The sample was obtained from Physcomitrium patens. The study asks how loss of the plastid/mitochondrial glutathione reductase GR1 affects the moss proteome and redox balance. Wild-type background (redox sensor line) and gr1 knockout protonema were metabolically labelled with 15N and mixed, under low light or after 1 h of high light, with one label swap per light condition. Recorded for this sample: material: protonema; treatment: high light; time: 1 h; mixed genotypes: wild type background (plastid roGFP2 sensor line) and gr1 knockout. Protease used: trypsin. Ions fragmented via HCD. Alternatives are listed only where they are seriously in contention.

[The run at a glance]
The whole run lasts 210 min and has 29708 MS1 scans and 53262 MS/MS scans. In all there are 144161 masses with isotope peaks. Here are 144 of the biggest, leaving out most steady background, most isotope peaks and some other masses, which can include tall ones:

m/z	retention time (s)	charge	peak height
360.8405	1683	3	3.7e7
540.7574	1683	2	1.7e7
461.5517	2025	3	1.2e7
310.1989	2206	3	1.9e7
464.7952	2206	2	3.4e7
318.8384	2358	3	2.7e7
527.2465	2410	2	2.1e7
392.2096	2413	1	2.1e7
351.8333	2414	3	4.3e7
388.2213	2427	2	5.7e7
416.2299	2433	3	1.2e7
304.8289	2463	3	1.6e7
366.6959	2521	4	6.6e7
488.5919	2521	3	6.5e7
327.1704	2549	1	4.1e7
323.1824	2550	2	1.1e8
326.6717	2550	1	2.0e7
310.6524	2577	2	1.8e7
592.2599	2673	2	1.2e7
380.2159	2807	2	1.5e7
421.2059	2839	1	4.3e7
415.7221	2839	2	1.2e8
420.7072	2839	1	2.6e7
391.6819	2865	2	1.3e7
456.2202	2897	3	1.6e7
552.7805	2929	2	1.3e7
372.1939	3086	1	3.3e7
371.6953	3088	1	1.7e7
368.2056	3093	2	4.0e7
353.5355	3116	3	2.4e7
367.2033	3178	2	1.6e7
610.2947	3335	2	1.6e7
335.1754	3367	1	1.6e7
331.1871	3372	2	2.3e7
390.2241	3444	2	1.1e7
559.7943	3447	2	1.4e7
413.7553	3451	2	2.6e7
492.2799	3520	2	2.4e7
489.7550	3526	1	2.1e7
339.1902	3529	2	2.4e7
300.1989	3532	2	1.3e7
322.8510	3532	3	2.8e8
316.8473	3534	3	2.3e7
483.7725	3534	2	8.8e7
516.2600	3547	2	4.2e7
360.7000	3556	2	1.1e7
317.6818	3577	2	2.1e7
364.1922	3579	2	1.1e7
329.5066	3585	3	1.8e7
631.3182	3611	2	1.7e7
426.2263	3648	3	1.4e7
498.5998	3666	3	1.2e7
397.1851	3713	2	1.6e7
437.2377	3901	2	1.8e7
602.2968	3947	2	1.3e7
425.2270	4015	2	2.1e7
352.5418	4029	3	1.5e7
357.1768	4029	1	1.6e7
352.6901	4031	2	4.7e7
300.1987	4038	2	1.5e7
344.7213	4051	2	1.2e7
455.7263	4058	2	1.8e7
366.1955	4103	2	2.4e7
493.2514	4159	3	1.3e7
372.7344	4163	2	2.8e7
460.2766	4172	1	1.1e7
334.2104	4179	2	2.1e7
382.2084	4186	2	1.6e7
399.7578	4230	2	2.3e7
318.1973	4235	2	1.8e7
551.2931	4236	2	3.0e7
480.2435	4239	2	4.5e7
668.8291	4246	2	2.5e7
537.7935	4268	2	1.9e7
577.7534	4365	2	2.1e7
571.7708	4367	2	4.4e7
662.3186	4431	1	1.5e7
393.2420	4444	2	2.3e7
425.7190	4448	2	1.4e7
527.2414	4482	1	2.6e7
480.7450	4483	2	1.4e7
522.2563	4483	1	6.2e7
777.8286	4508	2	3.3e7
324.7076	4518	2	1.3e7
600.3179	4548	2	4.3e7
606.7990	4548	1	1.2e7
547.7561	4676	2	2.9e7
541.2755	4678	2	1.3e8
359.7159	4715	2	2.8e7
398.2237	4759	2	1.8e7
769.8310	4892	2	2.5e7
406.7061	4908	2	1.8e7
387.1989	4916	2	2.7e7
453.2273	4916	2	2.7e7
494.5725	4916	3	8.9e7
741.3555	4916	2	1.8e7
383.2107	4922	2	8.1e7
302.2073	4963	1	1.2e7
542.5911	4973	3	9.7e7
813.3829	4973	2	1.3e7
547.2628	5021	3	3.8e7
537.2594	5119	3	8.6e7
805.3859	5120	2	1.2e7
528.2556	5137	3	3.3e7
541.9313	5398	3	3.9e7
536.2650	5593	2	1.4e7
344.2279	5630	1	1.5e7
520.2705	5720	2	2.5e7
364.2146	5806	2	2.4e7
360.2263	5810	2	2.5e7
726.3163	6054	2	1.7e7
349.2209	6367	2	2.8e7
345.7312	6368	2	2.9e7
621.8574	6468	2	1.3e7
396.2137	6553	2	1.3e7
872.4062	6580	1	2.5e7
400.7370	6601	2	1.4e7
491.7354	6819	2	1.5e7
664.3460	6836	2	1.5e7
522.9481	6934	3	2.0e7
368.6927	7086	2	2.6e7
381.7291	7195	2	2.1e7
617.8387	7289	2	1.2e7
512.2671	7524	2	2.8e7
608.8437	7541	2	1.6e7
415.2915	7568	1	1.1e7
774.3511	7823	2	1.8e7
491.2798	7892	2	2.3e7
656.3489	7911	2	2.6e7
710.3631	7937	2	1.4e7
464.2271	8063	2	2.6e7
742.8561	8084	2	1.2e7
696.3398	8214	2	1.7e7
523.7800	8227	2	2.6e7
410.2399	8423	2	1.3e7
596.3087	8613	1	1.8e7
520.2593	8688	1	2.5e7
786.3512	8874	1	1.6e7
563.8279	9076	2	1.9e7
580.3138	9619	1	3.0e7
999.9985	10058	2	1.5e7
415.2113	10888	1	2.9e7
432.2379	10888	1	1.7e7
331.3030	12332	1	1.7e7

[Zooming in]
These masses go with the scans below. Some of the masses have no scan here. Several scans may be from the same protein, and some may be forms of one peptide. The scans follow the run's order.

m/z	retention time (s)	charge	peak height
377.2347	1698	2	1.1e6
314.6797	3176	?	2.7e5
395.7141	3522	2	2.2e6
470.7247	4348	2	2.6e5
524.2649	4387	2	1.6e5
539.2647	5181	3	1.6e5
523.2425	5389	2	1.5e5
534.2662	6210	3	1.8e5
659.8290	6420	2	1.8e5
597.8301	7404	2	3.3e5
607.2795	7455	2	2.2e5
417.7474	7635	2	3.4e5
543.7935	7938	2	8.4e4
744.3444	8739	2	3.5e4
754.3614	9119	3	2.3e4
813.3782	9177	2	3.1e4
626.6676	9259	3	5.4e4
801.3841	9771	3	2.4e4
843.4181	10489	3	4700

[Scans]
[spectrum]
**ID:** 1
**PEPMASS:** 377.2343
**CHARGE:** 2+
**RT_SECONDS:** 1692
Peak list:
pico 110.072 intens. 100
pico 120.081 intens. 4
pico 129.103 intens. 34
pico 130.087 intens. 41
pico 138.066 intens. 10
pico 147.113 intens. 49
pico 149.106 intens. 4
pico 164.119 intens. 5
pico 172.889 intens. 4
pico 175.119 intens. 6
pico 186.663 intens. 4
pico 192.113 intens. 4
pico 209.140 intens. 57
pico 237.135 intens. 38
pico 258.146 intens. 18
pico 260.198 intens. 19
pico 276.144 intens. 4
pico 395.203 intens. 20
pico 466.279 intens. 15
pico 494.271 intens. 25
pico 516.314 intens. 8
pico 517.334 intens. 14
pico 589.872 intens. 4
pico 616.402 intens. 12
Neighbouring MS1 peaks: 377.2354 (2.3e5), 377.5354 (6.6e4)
Peptide candidates:
#1 HVSAVLK, 0.99
Protein: Intracellular pathogenesis-related protein-like protein (LOC112278875, Q9AXI3)
Annotation: 110.072 immonium H | 129.103 y1-H2O | 130.087 y1-NH3 | 147.113 y1 | 209.140 a2 | 237.135 b2 | 258.146 int(VSA) | 260.198 y2 | 395.203 b4 | 466.279 a5 | 494.271 b5 | 517.334 y5 | 616.402 y6

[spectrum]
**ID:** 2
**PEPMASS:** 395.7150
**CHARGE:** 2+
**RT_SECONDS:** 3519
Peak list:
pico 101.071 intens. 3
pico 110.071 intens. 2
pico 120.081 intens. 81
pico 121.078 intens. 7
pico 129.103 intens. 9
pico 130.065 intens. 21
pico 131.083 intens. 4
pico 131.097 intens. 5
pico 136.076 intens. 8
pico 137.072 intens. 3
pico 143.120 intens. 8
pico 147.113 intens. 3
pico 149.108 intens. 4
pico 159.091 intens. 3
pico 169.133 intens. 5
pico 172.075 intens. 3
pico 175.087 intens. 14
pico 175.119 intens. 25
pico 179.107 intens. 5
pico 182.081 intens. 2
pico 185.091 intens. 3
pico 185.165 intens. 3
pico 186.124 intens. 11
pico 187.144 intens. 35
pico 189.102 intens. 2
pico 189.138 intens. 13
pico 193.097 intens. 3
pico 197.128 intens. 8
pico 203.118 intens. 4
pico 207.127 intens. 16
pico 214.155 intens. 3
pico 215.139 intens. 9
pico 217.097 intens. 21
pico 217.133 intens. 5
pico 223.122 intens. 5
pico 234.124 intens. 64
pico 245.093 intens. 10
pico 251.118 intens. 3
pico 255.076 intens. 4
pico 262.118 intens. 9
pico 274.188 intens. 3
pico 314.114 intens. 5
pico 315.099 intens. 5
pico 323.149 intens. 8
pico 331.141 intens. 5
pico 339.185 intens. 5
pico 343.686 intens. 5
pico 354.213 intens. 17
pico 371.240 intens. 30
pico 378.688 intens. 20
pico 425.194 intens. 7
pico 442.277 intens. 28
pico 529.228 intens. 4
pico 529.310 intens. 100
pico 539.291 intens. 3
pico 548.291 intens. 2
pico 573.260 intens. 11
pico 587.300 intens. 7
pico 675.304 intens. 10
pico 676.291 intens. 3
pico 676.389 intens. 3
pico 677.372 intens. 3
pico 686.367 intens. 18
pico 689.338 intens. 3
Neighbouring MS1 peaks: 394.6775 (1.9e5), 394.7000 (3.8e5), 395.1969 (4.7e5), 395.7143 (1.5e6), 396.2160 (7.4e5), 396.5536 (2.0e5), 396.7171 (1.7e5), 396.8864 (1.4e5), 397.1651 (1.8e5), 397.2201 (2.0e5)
Peptide candidates:
#1 NFSAPVR, 0.99
Protein: Puromycin-sensitive aminopeptidase (LOC112277956, A0A2K1IBD5)
Annotation: 120.081 immonium F | 169.133 int(PV-CO) | 175.119 y1 | 197.128 int(PV) | 234.124 a2 | 245.093 b2-NH3 | 262.118 b2 | 274.188 y2 | 331.141 b3-H2O | 354.213 y3-NH3 | 371.240 y3 | 442.277 y4 | 529.310 y5

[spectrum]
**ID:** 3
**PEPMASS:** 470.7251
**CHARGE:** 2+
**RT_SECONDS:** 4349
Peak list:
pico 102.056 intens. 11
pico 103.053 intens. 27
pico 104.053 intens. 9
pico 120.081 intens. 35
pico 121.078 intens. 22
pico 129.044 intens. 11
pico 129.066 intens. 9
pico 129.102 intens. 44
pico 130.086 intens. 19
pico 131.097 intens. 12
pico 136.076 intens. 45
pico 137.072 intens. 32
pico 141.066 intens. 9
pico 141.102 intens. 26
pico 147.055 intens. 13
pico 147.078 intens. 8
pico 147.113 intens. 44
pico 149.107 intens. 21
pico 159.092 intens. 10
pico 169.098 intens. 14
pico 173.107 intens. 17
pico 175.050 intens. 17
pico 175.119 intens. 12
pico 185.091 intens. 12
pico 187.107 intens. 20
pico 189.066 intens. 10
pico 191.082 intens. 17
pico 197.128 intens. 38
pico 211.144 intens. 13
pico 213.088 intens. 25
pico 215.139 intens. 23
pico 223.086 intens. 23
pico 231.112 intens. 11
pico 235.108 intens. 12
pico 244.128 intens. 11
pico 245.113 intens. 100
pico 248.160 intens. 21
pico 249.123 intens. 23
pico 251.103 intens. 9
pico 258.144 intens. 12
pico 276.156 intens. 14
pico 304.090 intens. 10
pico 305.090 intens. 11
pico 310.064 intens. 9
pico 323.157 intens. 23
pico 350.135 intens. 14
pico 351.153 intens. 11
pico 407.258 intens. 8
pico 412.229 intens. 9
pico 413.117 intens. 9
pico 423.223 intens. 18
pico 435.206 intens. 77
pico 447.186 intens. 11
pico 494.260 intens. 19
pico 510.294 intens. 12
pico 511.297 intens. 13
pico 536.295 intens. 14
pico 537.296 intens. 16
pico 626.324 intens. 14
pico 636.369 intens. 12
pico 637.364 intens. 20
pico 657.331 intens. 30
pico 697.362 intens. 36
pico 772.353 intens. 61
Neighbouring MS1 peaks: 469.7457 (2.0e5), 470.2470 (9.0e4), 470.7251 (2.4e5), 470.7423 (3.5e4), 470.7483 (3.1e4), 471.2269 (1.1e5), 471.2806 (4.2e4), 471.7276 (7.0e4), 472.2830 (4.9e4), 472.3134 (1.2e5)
Peptide candidates:
#1 APDYAFEK, 0.99
Protein: Puromycin-sensitive aminopeptidase (LOC112277956, A0A2K1IBD5)
Annotation: 102.056 immonium E | 120.081 immonium F | 129.102 y1-H2O | 130.086 y1-NH3 | 136.076 immonium Y | 141.102 a2 | 147.113 y1 | 169.098 b2 | 258.144 y2-H2O | 276.156 y2 | 350.135 int(DYA) | 423.223 y3 | 435.206 y7²⁺ | 447.186 b4 | 494.260 y4 | 657.331 y5 | 772.353 y6

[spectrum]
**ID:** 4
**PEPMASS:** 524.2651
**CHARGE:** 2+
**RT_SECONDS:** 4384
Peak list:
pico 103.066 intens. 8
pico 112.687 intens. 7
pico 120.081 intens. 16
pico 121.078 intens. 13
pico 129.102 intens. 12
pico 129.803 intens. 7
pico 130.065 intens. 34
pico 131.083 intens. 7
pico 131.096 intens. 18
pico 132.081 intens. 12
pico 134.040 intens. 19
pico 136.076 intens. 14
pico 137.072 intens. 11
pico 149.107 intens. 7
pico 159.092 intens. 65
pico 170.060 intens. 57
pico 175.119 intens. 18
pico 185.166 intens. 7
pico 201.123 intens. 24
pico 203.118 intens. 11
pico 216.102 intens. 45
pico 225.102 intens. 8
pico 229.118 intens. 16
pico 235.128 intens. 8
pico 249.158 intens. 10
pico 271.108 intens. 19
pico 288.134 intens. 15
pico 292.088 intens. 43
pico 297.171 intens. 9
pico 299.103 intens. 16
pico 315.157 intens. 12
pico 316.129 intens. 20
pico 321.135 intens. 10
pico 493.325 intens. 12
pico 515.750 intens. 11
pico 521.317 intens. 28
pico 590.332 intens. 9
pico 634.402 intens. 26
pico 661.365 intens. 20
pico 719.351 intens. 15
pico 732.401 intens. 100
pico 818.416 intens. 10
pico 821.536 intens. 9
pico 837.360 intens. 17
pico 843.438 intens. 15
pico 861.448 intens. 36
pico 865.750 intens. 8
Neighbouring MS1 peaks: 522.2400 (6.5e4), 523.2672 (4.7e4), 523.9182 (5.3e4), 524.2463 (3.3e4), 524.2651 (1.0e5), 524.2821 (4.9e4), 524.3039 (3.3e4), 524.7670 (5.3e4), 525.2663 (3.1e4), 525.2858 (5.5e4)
Peptide candidates:
#1 WEAGQTLSR, 0.98
Protein: a variant or close relative of Puromycin-sensitive aminopeptidase (LOC112277956, A0A2K1IBD5)
Annotation: 159.092 immonium W | 175.119 y1 | 288.134 a2 | 316.129 b2 | 515.750 p-NH3²⁺ | 661.365 y6 | 732.401 y7 | 843.438 y8-H2O | 861.448 y8

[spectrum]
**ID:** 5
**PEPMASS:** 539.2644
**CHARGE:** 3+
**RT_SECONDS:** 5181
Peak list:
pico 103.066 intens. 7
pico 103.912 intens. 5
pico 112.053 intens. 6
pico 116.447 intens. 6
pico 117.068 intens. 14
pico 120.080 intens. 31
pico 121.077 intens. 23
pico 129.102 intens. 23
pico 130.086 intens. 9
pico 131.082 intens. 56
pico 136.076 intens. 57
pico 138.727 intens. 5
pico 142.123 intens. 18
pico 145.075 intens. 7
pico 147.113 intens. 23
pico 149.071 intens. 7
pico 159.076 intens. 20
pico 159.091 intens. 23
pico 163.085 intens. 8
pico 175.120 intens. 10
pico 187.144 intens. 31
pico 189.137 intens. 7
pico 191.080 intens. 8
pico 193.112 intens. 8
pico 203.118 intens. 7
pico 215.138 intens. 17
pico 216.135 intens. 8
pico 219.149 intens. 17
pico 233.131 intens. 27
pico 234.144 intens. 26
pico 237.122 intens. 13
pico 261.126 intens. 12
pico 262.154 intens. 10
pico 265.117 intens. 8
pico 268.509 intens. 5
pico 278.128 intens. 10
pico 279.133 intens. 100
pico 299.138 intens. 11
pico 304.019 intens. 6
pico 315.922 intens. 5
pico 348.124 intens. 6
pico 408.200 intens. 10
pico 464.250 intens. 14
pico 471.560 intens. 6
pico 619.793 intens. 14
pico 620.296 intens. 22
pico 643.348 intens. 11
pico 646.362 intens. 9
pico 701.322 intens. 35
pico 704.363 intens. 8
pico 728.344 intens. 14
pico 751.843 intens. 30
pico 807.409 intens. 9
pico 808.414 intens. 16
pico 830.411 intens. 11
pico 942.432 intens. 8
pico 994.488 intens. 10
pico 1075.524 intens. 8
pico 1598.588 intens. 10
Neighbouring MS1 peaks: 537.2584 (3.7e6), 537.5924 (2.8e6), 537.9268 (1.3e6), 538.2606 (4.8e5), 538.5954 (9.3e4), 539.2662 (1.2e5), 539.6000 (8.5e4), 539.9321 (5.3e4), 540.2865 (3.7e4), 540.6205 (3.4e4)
Peptide candidates:
#1 ITYYQDRPDVMSK, 0.98
Protein: Puromycin-sensitive aminopeptidase (LOC112277956, A0A2K1IBD5)
Annotation: 129.102 y1-H2O | 130.086 y1-NH3 | 136.076 immonium Y | 147.113 y1 | 187.144 a2 | 215.138 b2 | 216.135 y2-H2O | 234.144 y2 | 408.200 y7-NH3²⁺ | 464.250 y4 | 619.793 y10²⁺ | 701.322 y11²⁺ | 751.843 y12²⁺ | 1075.524 y9

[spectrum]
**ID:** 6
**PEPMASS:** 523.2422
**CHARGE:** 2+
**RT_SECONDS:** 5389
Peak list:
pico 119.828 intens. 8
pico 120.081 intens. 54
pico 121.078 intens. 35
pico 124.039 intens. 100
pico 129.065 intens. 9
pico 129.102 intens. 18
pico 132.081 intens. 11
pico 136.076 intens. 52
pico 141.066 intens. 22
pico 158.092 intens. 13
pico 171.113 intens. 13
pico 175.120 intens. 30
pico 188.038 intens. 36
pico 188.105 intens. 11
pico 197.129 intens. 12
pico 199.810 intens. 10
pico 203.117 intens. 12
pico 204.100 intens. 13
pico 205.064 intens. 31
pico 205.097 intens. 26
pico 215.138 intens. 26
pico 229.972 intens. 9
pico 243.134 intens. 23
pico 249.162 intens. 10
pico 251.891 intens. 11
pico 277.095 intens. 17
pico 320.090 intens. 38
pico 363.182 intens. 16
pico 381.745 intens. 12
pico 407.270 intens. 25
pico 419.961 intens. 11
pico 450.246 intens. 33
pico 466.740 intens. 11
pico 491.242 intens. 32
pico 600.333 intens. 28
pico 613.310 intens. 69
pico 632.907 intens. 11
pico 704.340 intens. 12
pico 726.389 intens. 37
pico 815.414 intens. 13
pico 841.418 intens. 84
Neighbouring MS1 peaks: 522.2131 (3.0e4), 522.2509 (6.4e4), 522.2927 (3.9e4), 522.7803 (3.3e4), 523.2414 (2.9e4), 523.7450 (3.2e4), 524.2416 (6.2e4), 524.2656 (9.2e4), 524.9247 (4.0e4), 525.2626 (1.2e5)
Peptide candidates:
#1 GM(+15.99)DLYFQR, 0.99
Protein: Puromycin-sensitive aminopeptidase (LOC112277956, A0A2K1IBD5)
Annotation: 120.081 immonium F | 136.076 immonium Y | 141.066 b2-CH4SO | 158.092 y1-NH3 | 175.120 y1 | 205.064 b2 | 320.090 b3 | 450.246 y3 | 491.242 p-CH4SO²⁺ | 613.310 y4 | 726.389 y5 | 841.418 y6

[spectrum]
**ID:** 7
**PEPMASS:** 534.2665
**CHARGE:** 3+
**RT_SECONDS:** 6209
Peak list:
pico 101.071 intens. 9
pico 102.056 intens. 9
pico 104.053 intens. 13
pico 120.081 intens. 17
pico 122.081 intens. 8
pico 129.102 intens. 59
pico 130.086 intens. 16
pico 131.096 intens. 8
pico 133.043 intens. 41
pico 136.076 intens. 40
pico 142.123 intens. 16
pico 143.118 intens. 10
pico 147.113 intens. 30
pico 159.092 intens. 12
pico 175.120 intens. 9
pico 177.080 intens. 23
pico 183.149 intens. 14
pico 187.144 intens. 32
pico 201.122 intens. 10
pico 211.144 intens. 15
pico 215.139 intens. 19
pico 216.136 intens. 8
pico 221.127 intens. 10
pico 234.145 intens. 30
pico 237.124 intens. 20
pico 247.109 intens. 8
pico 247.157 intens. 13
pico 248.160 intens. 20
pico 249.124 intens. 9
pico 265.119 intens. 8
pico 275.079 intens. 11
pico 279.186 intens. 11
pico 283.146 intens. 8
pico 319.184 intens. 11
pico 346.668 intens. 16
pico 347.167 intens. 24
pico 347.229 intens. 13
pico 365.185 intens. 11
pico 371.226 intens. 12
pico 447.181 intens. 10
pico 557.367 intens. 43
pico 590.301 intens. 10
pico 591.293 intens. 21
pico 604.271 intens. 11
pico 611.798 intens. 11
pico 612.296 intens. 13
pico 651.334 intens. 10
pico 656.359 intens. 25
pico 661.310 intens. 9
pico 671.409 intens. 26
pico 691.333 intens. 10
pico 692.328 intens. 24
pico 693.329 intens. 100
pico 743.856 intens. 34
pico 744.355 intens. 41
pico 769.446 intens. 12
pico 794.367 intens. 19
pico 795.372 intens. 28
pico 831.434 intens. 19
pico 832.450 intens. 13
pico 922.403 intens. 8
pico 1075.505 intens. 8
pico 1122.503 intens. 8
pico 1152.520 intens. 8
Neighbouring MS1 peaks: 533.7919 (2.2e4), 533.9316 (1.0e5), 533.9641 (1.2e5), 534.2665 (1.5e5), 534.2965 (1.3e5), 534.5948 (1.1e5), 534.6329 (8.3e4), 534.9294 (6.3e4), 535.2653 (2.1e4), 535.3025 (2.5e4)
Peptide candidates:
#1 ITYFQDRPDVMSK with an M+1 precursor, 0.99
Protein: a variant or close relative of Puromycin-sensitive aminopeptidase (LOC112277956, A0A2K1IBD5)
Annotation: 101.071 immonium Q | 104.053 immonium M | 120.081 immonium F | 129.102 y1-H2O | 130.086 y1-NH3 | 136.076 immonium Y | 147.113 y1 | 187.144 a2 | 215.139 b2 | 216.136 y2-H2O | 234.145 y2 | 365.185 y3 | 611.798 y10²⁺ | 612.296 y10²⁺ iso1 | 693.329 y11²⁺ | 743.856 y12²⁺ | 744.355 y12²⁺ iso1

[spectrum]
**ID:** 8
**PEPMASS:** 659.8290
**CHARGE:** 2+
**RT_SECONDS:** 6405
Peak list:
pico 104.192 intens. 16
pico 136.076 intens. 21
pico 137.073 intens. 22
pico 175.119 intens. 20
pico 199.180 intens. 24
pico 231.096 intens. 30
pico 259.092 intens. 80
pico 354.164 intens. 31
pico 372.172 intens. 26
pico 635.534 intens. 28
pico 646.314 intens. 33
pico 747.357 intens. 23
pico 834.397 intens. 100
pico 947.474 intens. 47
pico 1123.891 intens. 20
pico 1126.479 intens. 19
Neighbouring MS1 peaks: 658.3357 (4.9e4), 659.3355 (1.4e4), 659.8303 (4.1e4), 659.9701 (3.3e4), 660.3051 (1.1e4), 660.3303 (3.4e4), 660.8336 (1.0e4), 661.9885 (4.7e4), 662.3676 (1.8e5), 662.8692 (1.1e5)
Peptide candidates:
#1 EELLSTVEENR, 0.99
Protein: Puromycin-sensitive aminopeptidase (LOC112277956, A0A2K1IBD5)
Annotation: 175.119 y1 | 231.096 a2 | 259.092 b2 | 354.164 b3-H2O | 372.172 b3 | 646.314 y5 | 747.357 y6 | 834.397 y7 | 947.474 y8

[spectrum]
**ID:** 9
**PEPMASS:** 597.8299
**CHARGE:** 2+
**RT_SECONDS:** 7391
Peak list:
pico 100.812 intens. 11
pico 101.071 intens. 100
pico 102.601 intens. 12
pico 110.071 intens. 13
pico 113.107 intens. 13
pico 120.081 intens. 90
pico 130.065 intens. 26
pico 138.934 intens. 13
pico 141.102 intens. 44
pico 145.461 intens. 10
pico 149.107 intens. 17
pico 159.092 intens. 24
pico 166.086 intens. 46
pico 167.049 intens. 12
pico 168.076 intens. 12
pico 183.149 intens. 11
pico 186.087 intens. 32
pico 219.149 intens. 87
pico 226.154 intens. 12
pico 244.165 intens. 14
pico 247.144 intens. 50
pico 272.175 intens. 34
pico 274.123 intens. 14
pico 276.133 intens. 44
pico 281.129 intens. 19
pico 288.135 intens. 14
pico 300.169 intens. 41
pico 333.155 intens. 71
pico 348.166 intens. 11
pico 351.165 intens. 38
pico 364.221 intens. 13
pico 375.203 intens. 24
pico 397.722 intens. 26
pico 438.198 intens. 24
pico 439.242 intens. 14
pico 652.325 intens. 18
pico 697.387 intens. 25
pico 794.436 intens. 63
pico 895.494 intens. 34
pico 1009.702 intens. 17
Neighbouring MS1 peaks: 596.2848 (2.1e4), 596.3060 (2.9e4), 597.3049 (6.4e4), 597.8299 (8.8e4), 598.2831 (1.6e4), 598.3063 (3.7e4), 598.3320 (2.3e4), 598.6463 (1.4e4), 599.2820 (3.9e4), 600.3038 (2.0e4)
Peptide candidates:
#1 IWTPPQDIPK, 0.90
Protein: Puromycin-sensitive aminopeptidase (LOC112277956, A0A2K1IBD5)
Annotation: 101.071 immonium Q | 159.092 immonium W | 226.154 y2-H2O | 244.165 y2 | 272.175 a2 | 300.169 b2 | 397.722 y7²⁺ | 438.198 int(PPQD) | 439.242 y8-H2O²⁺ | 697.387 y6 | 794.436 y7 | 895.494 y8

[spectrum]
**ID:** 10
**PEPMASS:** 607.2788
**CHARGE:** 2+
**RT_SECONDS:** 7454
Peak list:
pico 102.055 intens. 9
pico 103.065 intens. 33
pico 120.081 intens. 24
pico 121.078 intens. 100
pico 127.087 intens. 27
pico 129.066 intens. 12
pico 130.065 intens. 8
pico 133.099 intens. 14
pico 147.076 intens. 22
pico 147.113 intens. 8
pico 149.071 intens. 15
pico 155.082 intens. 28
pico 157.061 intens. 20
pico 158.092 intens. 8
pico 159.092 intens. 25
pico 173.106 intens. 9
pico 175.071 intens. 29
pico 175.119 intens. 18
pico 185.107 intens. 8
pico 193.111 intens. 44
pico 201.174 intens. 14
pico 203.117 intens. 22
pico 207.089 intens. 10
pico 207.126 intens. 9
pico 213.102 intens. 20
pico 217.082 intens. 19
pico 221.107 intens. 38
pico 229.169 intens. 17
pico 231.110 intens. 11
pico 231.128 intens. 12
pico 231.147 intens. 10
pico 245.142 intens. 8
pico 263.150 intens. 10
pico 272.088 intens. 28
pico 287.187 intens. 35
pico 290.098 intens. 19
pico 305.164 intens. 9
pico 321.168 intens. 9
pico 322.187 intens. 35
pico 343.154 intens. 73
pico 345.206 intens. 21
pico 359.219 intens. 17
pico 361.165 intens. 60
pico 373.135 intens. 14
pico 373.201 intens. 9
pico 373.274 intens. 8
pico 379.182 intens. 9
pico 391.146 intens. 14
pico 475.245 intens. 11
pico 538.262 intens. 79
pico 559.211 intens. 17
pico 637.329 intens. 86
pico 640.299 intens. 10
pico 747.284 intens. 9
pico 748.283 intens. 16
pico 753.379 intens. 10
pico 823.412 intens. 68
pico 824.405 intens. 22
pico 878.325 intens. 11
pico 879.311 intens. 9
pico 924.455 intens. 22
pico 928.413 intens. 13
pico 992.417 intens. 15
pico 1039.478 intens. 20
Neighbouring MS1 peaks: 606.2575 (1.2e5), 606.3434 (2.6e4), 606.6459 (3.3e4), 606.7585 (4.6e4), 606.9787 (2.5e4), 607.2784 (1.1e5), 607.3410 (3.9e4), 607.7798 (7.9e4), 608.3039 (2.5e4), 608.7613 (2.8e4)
Peptide candidates:
#1 SSDTWVSEFR, 0.99
Protein: Rieske domain-containing protein (LOC112288693, A0A2K1JUI8)
Annotation: 102.055 immonium E | 120.081 immonium F | 147.076 a2 | 157.061 b2-H2O | 158.092 y1-NH3 | 159.092 immonium W | 175.071 b2 | 175.119 y1 | 272.088 b3-H2O | 290.098 b3 | 305.164 y2-NH3 | 322.187 y2 | 373.135 b4-H2O | 391.146 b4 | 538.262 y4 | 559.211 b5-H2O | 637.329 y5 | 823.412 y6 | 924.455 y7 | 1039.478 y8

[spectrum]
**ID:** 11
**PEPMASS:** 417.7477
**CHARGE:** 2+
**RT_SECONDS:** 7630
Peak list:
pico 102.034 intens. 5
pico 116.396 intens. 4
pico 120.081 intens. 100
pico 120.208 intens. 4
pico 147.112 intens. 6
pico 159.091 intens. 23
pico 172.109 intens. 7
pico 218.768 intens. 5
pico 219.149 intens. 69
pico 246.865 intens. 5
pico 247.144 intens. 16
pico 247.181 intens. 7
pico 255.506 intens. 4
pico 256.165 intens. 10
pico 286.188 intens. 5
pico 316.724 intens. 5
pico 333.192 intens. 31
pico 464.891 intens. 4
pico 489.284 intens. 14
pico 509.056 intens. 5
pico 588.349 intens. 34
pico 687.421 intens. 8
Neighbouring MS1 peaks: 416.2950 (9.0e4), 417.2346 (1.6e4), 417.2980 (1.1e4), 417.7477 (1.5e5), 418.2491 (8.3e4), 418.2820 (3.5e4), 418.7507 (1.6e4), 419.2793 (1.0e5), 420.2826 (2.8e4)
Peptide candidates:
#1 FVVGVWK, 0.99
Protein: Intracellular pathogenesis-related protein-like protein (LOC112278875, Q9AXI3)
Annotation: 120.081 immonium F | 147.112 y1 | 159.091 immonium W | 219.149 a2 | 247.144 b2 | 256.165 int(VVG) | 333.192 y2 | 489.284 y4 | 588.349 y5 | 687.421 y6

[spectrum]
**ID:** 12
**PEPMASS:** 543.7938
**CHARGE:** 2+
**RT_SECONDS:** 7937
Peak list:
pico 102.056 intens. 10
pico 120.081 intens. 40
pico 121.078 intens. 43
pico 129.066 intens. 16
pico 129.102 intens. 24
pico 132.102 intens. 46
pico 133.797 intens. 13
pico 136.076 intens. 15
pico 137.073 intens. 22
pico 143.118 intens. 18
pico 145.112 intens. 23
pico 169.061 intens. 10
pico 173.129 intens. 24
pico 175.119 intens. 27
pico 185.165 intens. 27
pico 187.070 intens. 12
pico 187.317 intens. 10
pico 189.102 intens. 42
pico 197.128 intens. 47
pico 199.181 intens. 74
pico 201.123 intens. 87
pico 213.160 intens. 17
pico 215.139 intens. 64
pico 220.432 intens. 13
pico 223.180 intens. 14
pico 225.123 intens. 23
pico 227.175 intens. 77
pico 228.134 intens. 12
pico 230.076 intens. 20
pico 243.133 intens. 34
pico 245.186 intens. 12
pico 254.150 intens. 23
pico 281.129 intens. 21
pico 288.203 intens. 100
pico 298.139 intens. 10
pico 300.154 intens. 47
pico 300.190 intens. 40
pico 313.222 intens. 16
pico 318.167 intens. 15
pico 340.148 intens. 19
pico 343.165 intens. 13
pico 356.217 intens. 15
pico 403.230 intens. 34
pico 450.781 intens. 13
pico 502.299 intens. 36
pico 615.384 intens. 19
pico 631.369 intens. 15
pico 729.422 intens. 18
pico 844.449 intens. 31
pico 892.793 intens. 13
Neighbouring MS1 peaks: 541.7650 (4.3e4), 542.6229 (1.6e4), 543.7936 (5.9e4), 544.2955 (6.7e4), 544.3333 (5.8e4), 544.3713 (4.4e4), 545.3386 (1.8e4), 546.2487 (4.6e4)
Peptide candidates:
#1 ELDNIVDLR, 0.99
Protein: Plastid lipid-associated protein/fibrillin conserved domain-containing protein (LOC112288559, A0A2K1JV15)
Annotation: 102.056 a1 | 175.119 y1 | 215.139 a2 | 225.123 b2-H2O | 243.133 b2 | 288.203 y2 | 340.148 b3-H2O | 403.230 y3 | 502.299 y4 | 615.384 y5 | 729.422 y6 | 844.449 y7

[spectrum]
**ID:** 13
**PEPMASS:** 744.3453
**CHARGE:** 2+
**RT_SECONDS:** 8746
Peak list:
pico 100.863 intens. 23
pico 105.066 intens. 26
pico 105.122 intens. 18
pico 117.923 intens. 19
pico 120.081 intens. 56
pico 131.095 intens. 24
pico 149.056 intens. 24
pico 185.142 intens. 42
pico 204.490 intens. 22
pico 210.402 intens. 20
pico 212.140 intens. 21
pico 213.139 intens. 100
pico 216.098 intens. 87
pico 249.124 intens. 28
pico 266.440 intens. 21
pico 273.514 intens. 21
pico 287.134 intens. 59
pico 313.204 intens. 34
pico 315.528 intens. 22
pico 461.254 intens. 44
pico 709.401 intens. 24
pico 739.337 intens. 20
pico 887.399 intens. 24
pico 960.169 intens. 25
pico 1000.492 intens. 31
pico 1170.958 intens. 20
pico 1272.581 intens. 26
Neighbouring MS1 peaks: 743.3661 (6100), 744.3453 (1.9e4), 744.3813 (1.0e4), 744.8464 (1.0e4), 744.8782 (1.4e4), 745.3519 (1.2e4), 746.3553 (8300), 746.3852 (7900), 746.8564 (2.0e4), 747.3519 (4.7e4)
Peptide candidates:
#1 SQALSDFYDQWK, 0.90
Protein: Puromycin-sensitive aminopeptidase (LOC112277956, A0A2K1IBD5)
Annotation: 120.081 immonium F | 216.098 b2 | 287.134 b3 | 461.254 y3 | 739.337 y5 | 1272.581 y10

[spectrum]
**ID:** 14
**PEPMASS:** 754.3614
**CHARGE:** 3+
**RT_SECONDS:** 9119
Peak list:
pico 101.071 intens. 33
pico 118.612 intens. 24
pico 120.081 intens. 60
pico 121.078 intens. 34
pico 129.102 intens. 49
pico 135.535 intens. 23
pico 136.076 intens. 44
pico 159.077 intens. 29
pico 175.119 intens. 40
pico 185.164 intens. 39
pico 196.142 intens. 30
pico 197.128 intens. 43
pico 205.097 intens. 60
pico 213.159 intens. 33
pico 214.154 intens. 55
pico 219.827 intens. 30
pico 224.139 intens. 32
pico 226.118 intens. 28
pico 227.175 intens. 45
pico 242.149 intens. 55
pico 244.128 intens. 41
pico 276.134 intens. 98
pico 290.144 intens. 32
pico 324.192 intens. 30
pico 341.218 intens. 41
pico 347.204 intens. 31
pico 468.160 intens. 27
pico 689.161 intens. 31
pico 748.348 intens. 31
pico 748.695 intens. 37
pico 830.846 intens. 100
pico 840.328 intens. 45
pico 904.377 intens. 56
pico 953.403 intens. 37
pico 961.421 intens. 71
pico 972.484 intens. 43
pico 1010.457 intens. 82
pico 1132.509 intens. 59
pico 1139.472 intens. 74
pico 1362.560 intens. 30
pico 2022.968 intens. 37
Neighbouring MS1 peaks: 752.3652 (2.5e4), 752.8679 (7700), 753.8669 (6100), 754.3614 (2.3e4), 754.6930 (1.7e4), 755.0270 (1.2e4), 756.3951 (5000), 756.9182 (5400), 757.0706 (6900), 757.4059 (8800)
Peptide candidates:
#1 QLVLFYDDKGELNC(+57.02)FEDR, 0.99
Protein: Rieske domain-containing protein (LOC112288693, A0A2K1JUI8)
Annotation: 101.071 a1 | 120.081 immonium F | 136.076 immonium Y | 175.119 y1 | 185.164 int(LV-CO) | 213.159 int(LV) | 214.154 a2 | 224.139 b2-H2O | 242.149 b2 | 244.128 int(DK) | 290.144 y2 | 324.192 b3-NH3 | 341.218 b3 | 748.348 p-H2O³⁺ | 830.846 y13²⁺ | 840.328 y6 | 904.377 y14²⁺ | 953.403 y7 | 1010.457 y16²⁺ | 1139.472 y9

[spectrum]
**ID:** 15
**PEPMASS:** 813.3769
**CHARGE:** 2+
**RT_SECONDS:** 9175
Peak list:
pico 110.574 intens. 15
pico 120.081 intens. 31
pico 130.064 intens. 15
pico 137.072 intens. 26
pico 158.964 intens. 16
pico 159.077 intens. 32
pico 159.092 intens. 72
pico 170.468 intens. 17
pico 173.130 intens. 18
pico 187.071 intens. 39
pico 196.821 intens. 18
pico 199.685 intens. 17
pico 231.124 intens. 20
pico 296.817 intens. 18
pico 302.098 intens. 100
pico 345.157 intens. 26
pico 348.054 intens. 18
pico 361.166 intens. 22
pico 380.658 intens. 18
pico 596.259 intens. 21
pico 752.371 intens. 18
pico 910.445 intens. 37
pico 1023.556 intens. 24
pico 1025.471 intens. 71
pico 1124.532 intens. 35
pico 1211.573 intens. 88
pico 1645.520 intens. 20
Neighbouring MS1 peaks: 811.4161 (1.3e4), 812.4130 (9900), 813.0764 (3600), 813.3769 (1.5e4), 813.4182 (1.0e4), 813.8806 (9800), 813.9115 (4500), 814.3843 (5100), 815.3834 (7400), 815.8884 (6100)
Peptide candidates:
#1 GEDLSVDSAFIEGMR, 0.99
Protein: a variant or close relative of Puromycin-sensitive aminopeptidase (LOC112277956, A0A2K1IBD5)
Annotation: 120.081 immonium F | 159.077 a2 | 187.071 b2 | 302.098 b3 | 752.371 y6 | 910.445 y8 | 1025.471 y9 | 1124.532 y10 | 1211.573 y11

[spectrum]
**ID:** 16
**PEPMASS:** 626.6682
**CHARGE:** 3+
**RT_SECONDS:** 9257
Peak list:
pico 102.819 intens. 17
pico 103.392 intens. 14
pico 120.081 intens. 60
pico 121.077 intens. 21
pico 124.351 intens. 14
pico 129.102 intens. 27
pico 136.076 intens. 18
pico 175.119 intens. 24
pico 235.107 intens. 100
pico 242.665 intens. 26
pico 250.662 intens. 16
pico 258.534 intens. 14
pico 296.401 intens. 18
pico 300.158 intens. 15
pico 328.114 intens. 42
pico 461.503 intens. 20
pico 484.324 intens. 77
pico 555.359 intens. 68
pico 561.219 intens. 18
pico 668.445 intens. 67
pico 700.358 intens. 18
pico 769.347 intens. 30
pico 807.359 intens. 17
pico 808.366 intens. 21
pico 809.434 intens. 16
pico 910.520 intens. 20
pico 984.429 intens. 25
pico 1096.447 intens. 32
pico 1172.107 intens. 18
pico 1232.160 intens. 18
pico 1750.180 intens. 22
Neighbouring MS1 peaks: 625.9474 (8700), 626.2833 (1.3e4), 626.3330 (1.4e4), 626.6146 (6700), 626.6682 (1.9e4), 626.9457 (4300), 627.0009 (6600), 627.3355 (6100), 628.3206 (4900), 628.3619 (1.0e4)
Peptide candidates:
#1 GGFKDTYPDDLLAPVLR with an M+1 precursor, 0.90
Protein: acetyl-CoA C-acyltransferase (LOC112287303, A9SD50)
Annotation: 120.081 immonium F | 136.076 immonium Y | 175.119 y1 | 242.665 y4²⁺ | 328.114 int(PDD) | 484.324 y4 | 555.359 y5 | 668.445 y6 | 769.347 b7 | 1096.447 b10

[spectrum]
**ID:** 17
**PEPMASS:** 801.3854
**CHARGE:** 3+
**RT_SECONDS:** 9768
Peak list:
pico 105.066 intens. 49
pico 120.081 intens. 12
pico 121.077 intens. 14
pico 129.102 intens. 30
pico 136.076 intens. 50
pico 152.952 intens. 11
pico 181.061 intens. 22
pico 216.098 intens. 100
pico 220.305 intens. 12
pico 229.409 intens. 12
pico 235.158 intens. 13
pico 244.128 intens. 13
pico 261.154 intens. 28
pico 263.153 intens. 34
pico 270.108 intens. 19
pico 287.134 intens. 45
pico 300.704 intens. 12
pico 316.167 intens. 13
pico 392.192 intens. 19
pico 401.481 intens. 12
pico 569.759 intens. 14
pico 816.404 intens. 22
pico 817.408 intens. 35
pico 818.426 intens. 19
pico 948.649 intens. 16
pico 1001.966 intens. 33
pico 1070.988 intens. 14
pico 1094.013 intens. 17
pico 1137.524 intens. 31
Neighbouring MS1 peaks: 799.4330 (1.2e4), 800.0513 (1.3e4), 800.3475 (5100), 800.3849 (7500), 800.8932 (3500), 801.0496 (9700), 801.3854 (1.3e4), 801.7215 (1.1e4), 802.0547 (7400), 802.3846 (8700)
Peptide candidates:
#1 SQALSDFYDQWKEEALVMNK, 0.90
Protein: Puromycin-sensitive aminopeptidase (LOC112277956, A0A2K1IBD5)
Annotation: 120.081 immonium F | 129.102 y1-H2O | 136.076 immonium Y | 216.098 b2 | 244.128 y2-NH3 | 261.154 y2 | 270.108 b3-NH3 | 287.134 b3 | 392.192 y3 | 1001.966 y16²⁺ | 1094.013 y18²⁺

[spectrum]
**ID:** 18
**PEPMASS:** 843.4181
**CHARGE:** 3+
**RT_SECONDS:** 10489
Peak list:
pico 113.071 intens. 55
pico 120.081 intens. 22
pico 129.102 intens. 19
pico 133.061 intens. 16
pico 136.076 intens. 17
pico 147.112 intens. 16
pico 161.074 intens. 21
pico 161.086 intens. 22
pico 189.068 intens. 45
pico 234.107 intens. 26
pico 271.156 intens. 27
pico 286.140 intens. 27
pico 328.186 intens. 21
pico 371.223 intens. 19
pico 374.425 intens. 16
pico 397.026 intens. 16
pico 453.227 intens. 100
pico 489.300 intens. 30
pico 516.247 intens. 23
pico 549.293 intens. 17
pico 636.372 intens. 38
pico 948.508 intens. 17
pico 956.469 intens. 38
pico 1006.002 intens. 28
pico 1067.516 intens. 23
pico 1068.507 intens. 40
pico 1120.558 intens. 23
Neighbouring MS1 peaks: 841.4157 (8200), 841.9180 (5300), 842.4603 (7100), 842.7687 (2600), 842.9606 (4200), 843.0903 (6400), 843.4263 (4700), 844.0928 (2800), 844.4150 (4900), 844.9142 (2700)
Peptide candidates:
#1 GMVDLVTETDKAC(+57.02)EDLIFTQLK with an M+2 precursor, 0.90
Protein: Inositol-1-monophosphatase (LOC112275224, A9TNR4)
Annotation: 120.081 immonium F | 129.102 y1-H2O | 147.112 y1 | 161.074 a2 | 189.068 b2 | 328.186 int(VDL) | 489.300 y4 | 516.247 b5 | 636.372 y5 | 956.469 y16²⁺ | 1006.002 y17²⁺

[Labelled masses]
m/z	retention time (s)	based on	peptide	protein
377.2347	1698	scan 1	HVSAVLK	Intracellular pathogenesis-related protein-like protein (Q9AXI3)
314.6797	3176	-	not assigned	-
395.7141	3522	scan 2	NFSAPVR	Puromycin-sensitive aminopeptidase (A0A2K1IBD5)
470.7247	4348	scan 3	APDYAFEK	Puromycin-sensitive aminopeptidase (A0A2K1IBD5)
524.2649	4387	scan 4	WEAGQTLSR	a variant or close relative of Puromycin-sensitive aminopeptidase (A0A2K1IBD5)
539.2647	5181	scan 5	ITYYQDRPDVMSK	Puromycin-sensitive aminopeptidase (A0A2K1IBD5)
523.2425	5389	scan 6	GM(+15.99)DLYFQR	Puromycin-sensitive aminopeptidase (A0A2K1IBD5)
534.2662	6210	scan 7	ITYFQDRPDVMSK with an M+1 precursor	a variant or close relative of Puromycin-sensitive aminopeptidase (A0A2K1IBD5)
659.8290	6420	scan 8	EELLSTVEENR	Puromycin-sensitive aminopeptidase (A0A2K1IBD5)
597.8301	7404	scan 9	IWTPPQDIPK	Puromycin-sensitive aminopeptidase (A0A2K1IBD5)
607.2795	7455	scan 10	SSDTWVSEFR	Rieske domain-containing protein (A0A2K1JUI8)
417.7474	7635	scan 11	FVVGVWK	Intracellular pathogenesis-related protein-like protein (Q9AXI3)
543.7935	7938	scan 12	ELDNIVDLR	Plastid lipid-associated protein/fibrillin conserved domain-containing protein (A0A2K1JV15)
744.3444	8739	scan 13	SQALSDFYDQWK	Puromycin-sensitive aminopeptidase (A0A2K1IBD5)
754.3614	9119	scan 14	QLVLFYDDKGELNC(+57.02)FEDR	Rieske domain-containing protein (A0A2K1JUI8)
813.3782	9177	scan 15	GEDLSVDSAFIEGMR	a variant or close relative of Puromycin-sensitive aminopeptidase (A0A2K1IBD5)
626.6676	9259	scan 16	GGFKDTYPDDLLAPVLR with an M+1 precursor	acetyl-CoA C-acyltransferase (A9SD50)
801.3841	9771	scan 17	SQALSDFYDQWKEEALVMNK	Puromycin-sensitive aminopeptidase (A0A2K1IBD5)
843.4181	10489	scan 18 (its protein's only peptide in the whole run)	GMVDLVTETDKAC(+57.02)EDLIFTQLK with an M+2 precursor	Inositol-1-monophosphatase (A9TNR4) (rests on one peptide)

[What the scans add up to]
- Scans 1 and 11: 2 peptides of Intracellular pathogenesis-related protein-like protein (LOC112278875, Q9AXI3). These scans cover residues 239-245 and 276-282 of its 290 residues.
- Scans 2, 3, 4, 5, 6, 7, 8, 9, 13, 15 and 17: 11 peptides of Puromycin-sensitive aminopeptidase (LOC112277956, A0A2K1IBD5) or of its close relatives.
- Scans 10 and 14: 2 peptides of Rieske domain-containing protein (LOC112288693, A0A2K1JUI8). These scans cover residues 142-159 and 420-429 of its 571 residues.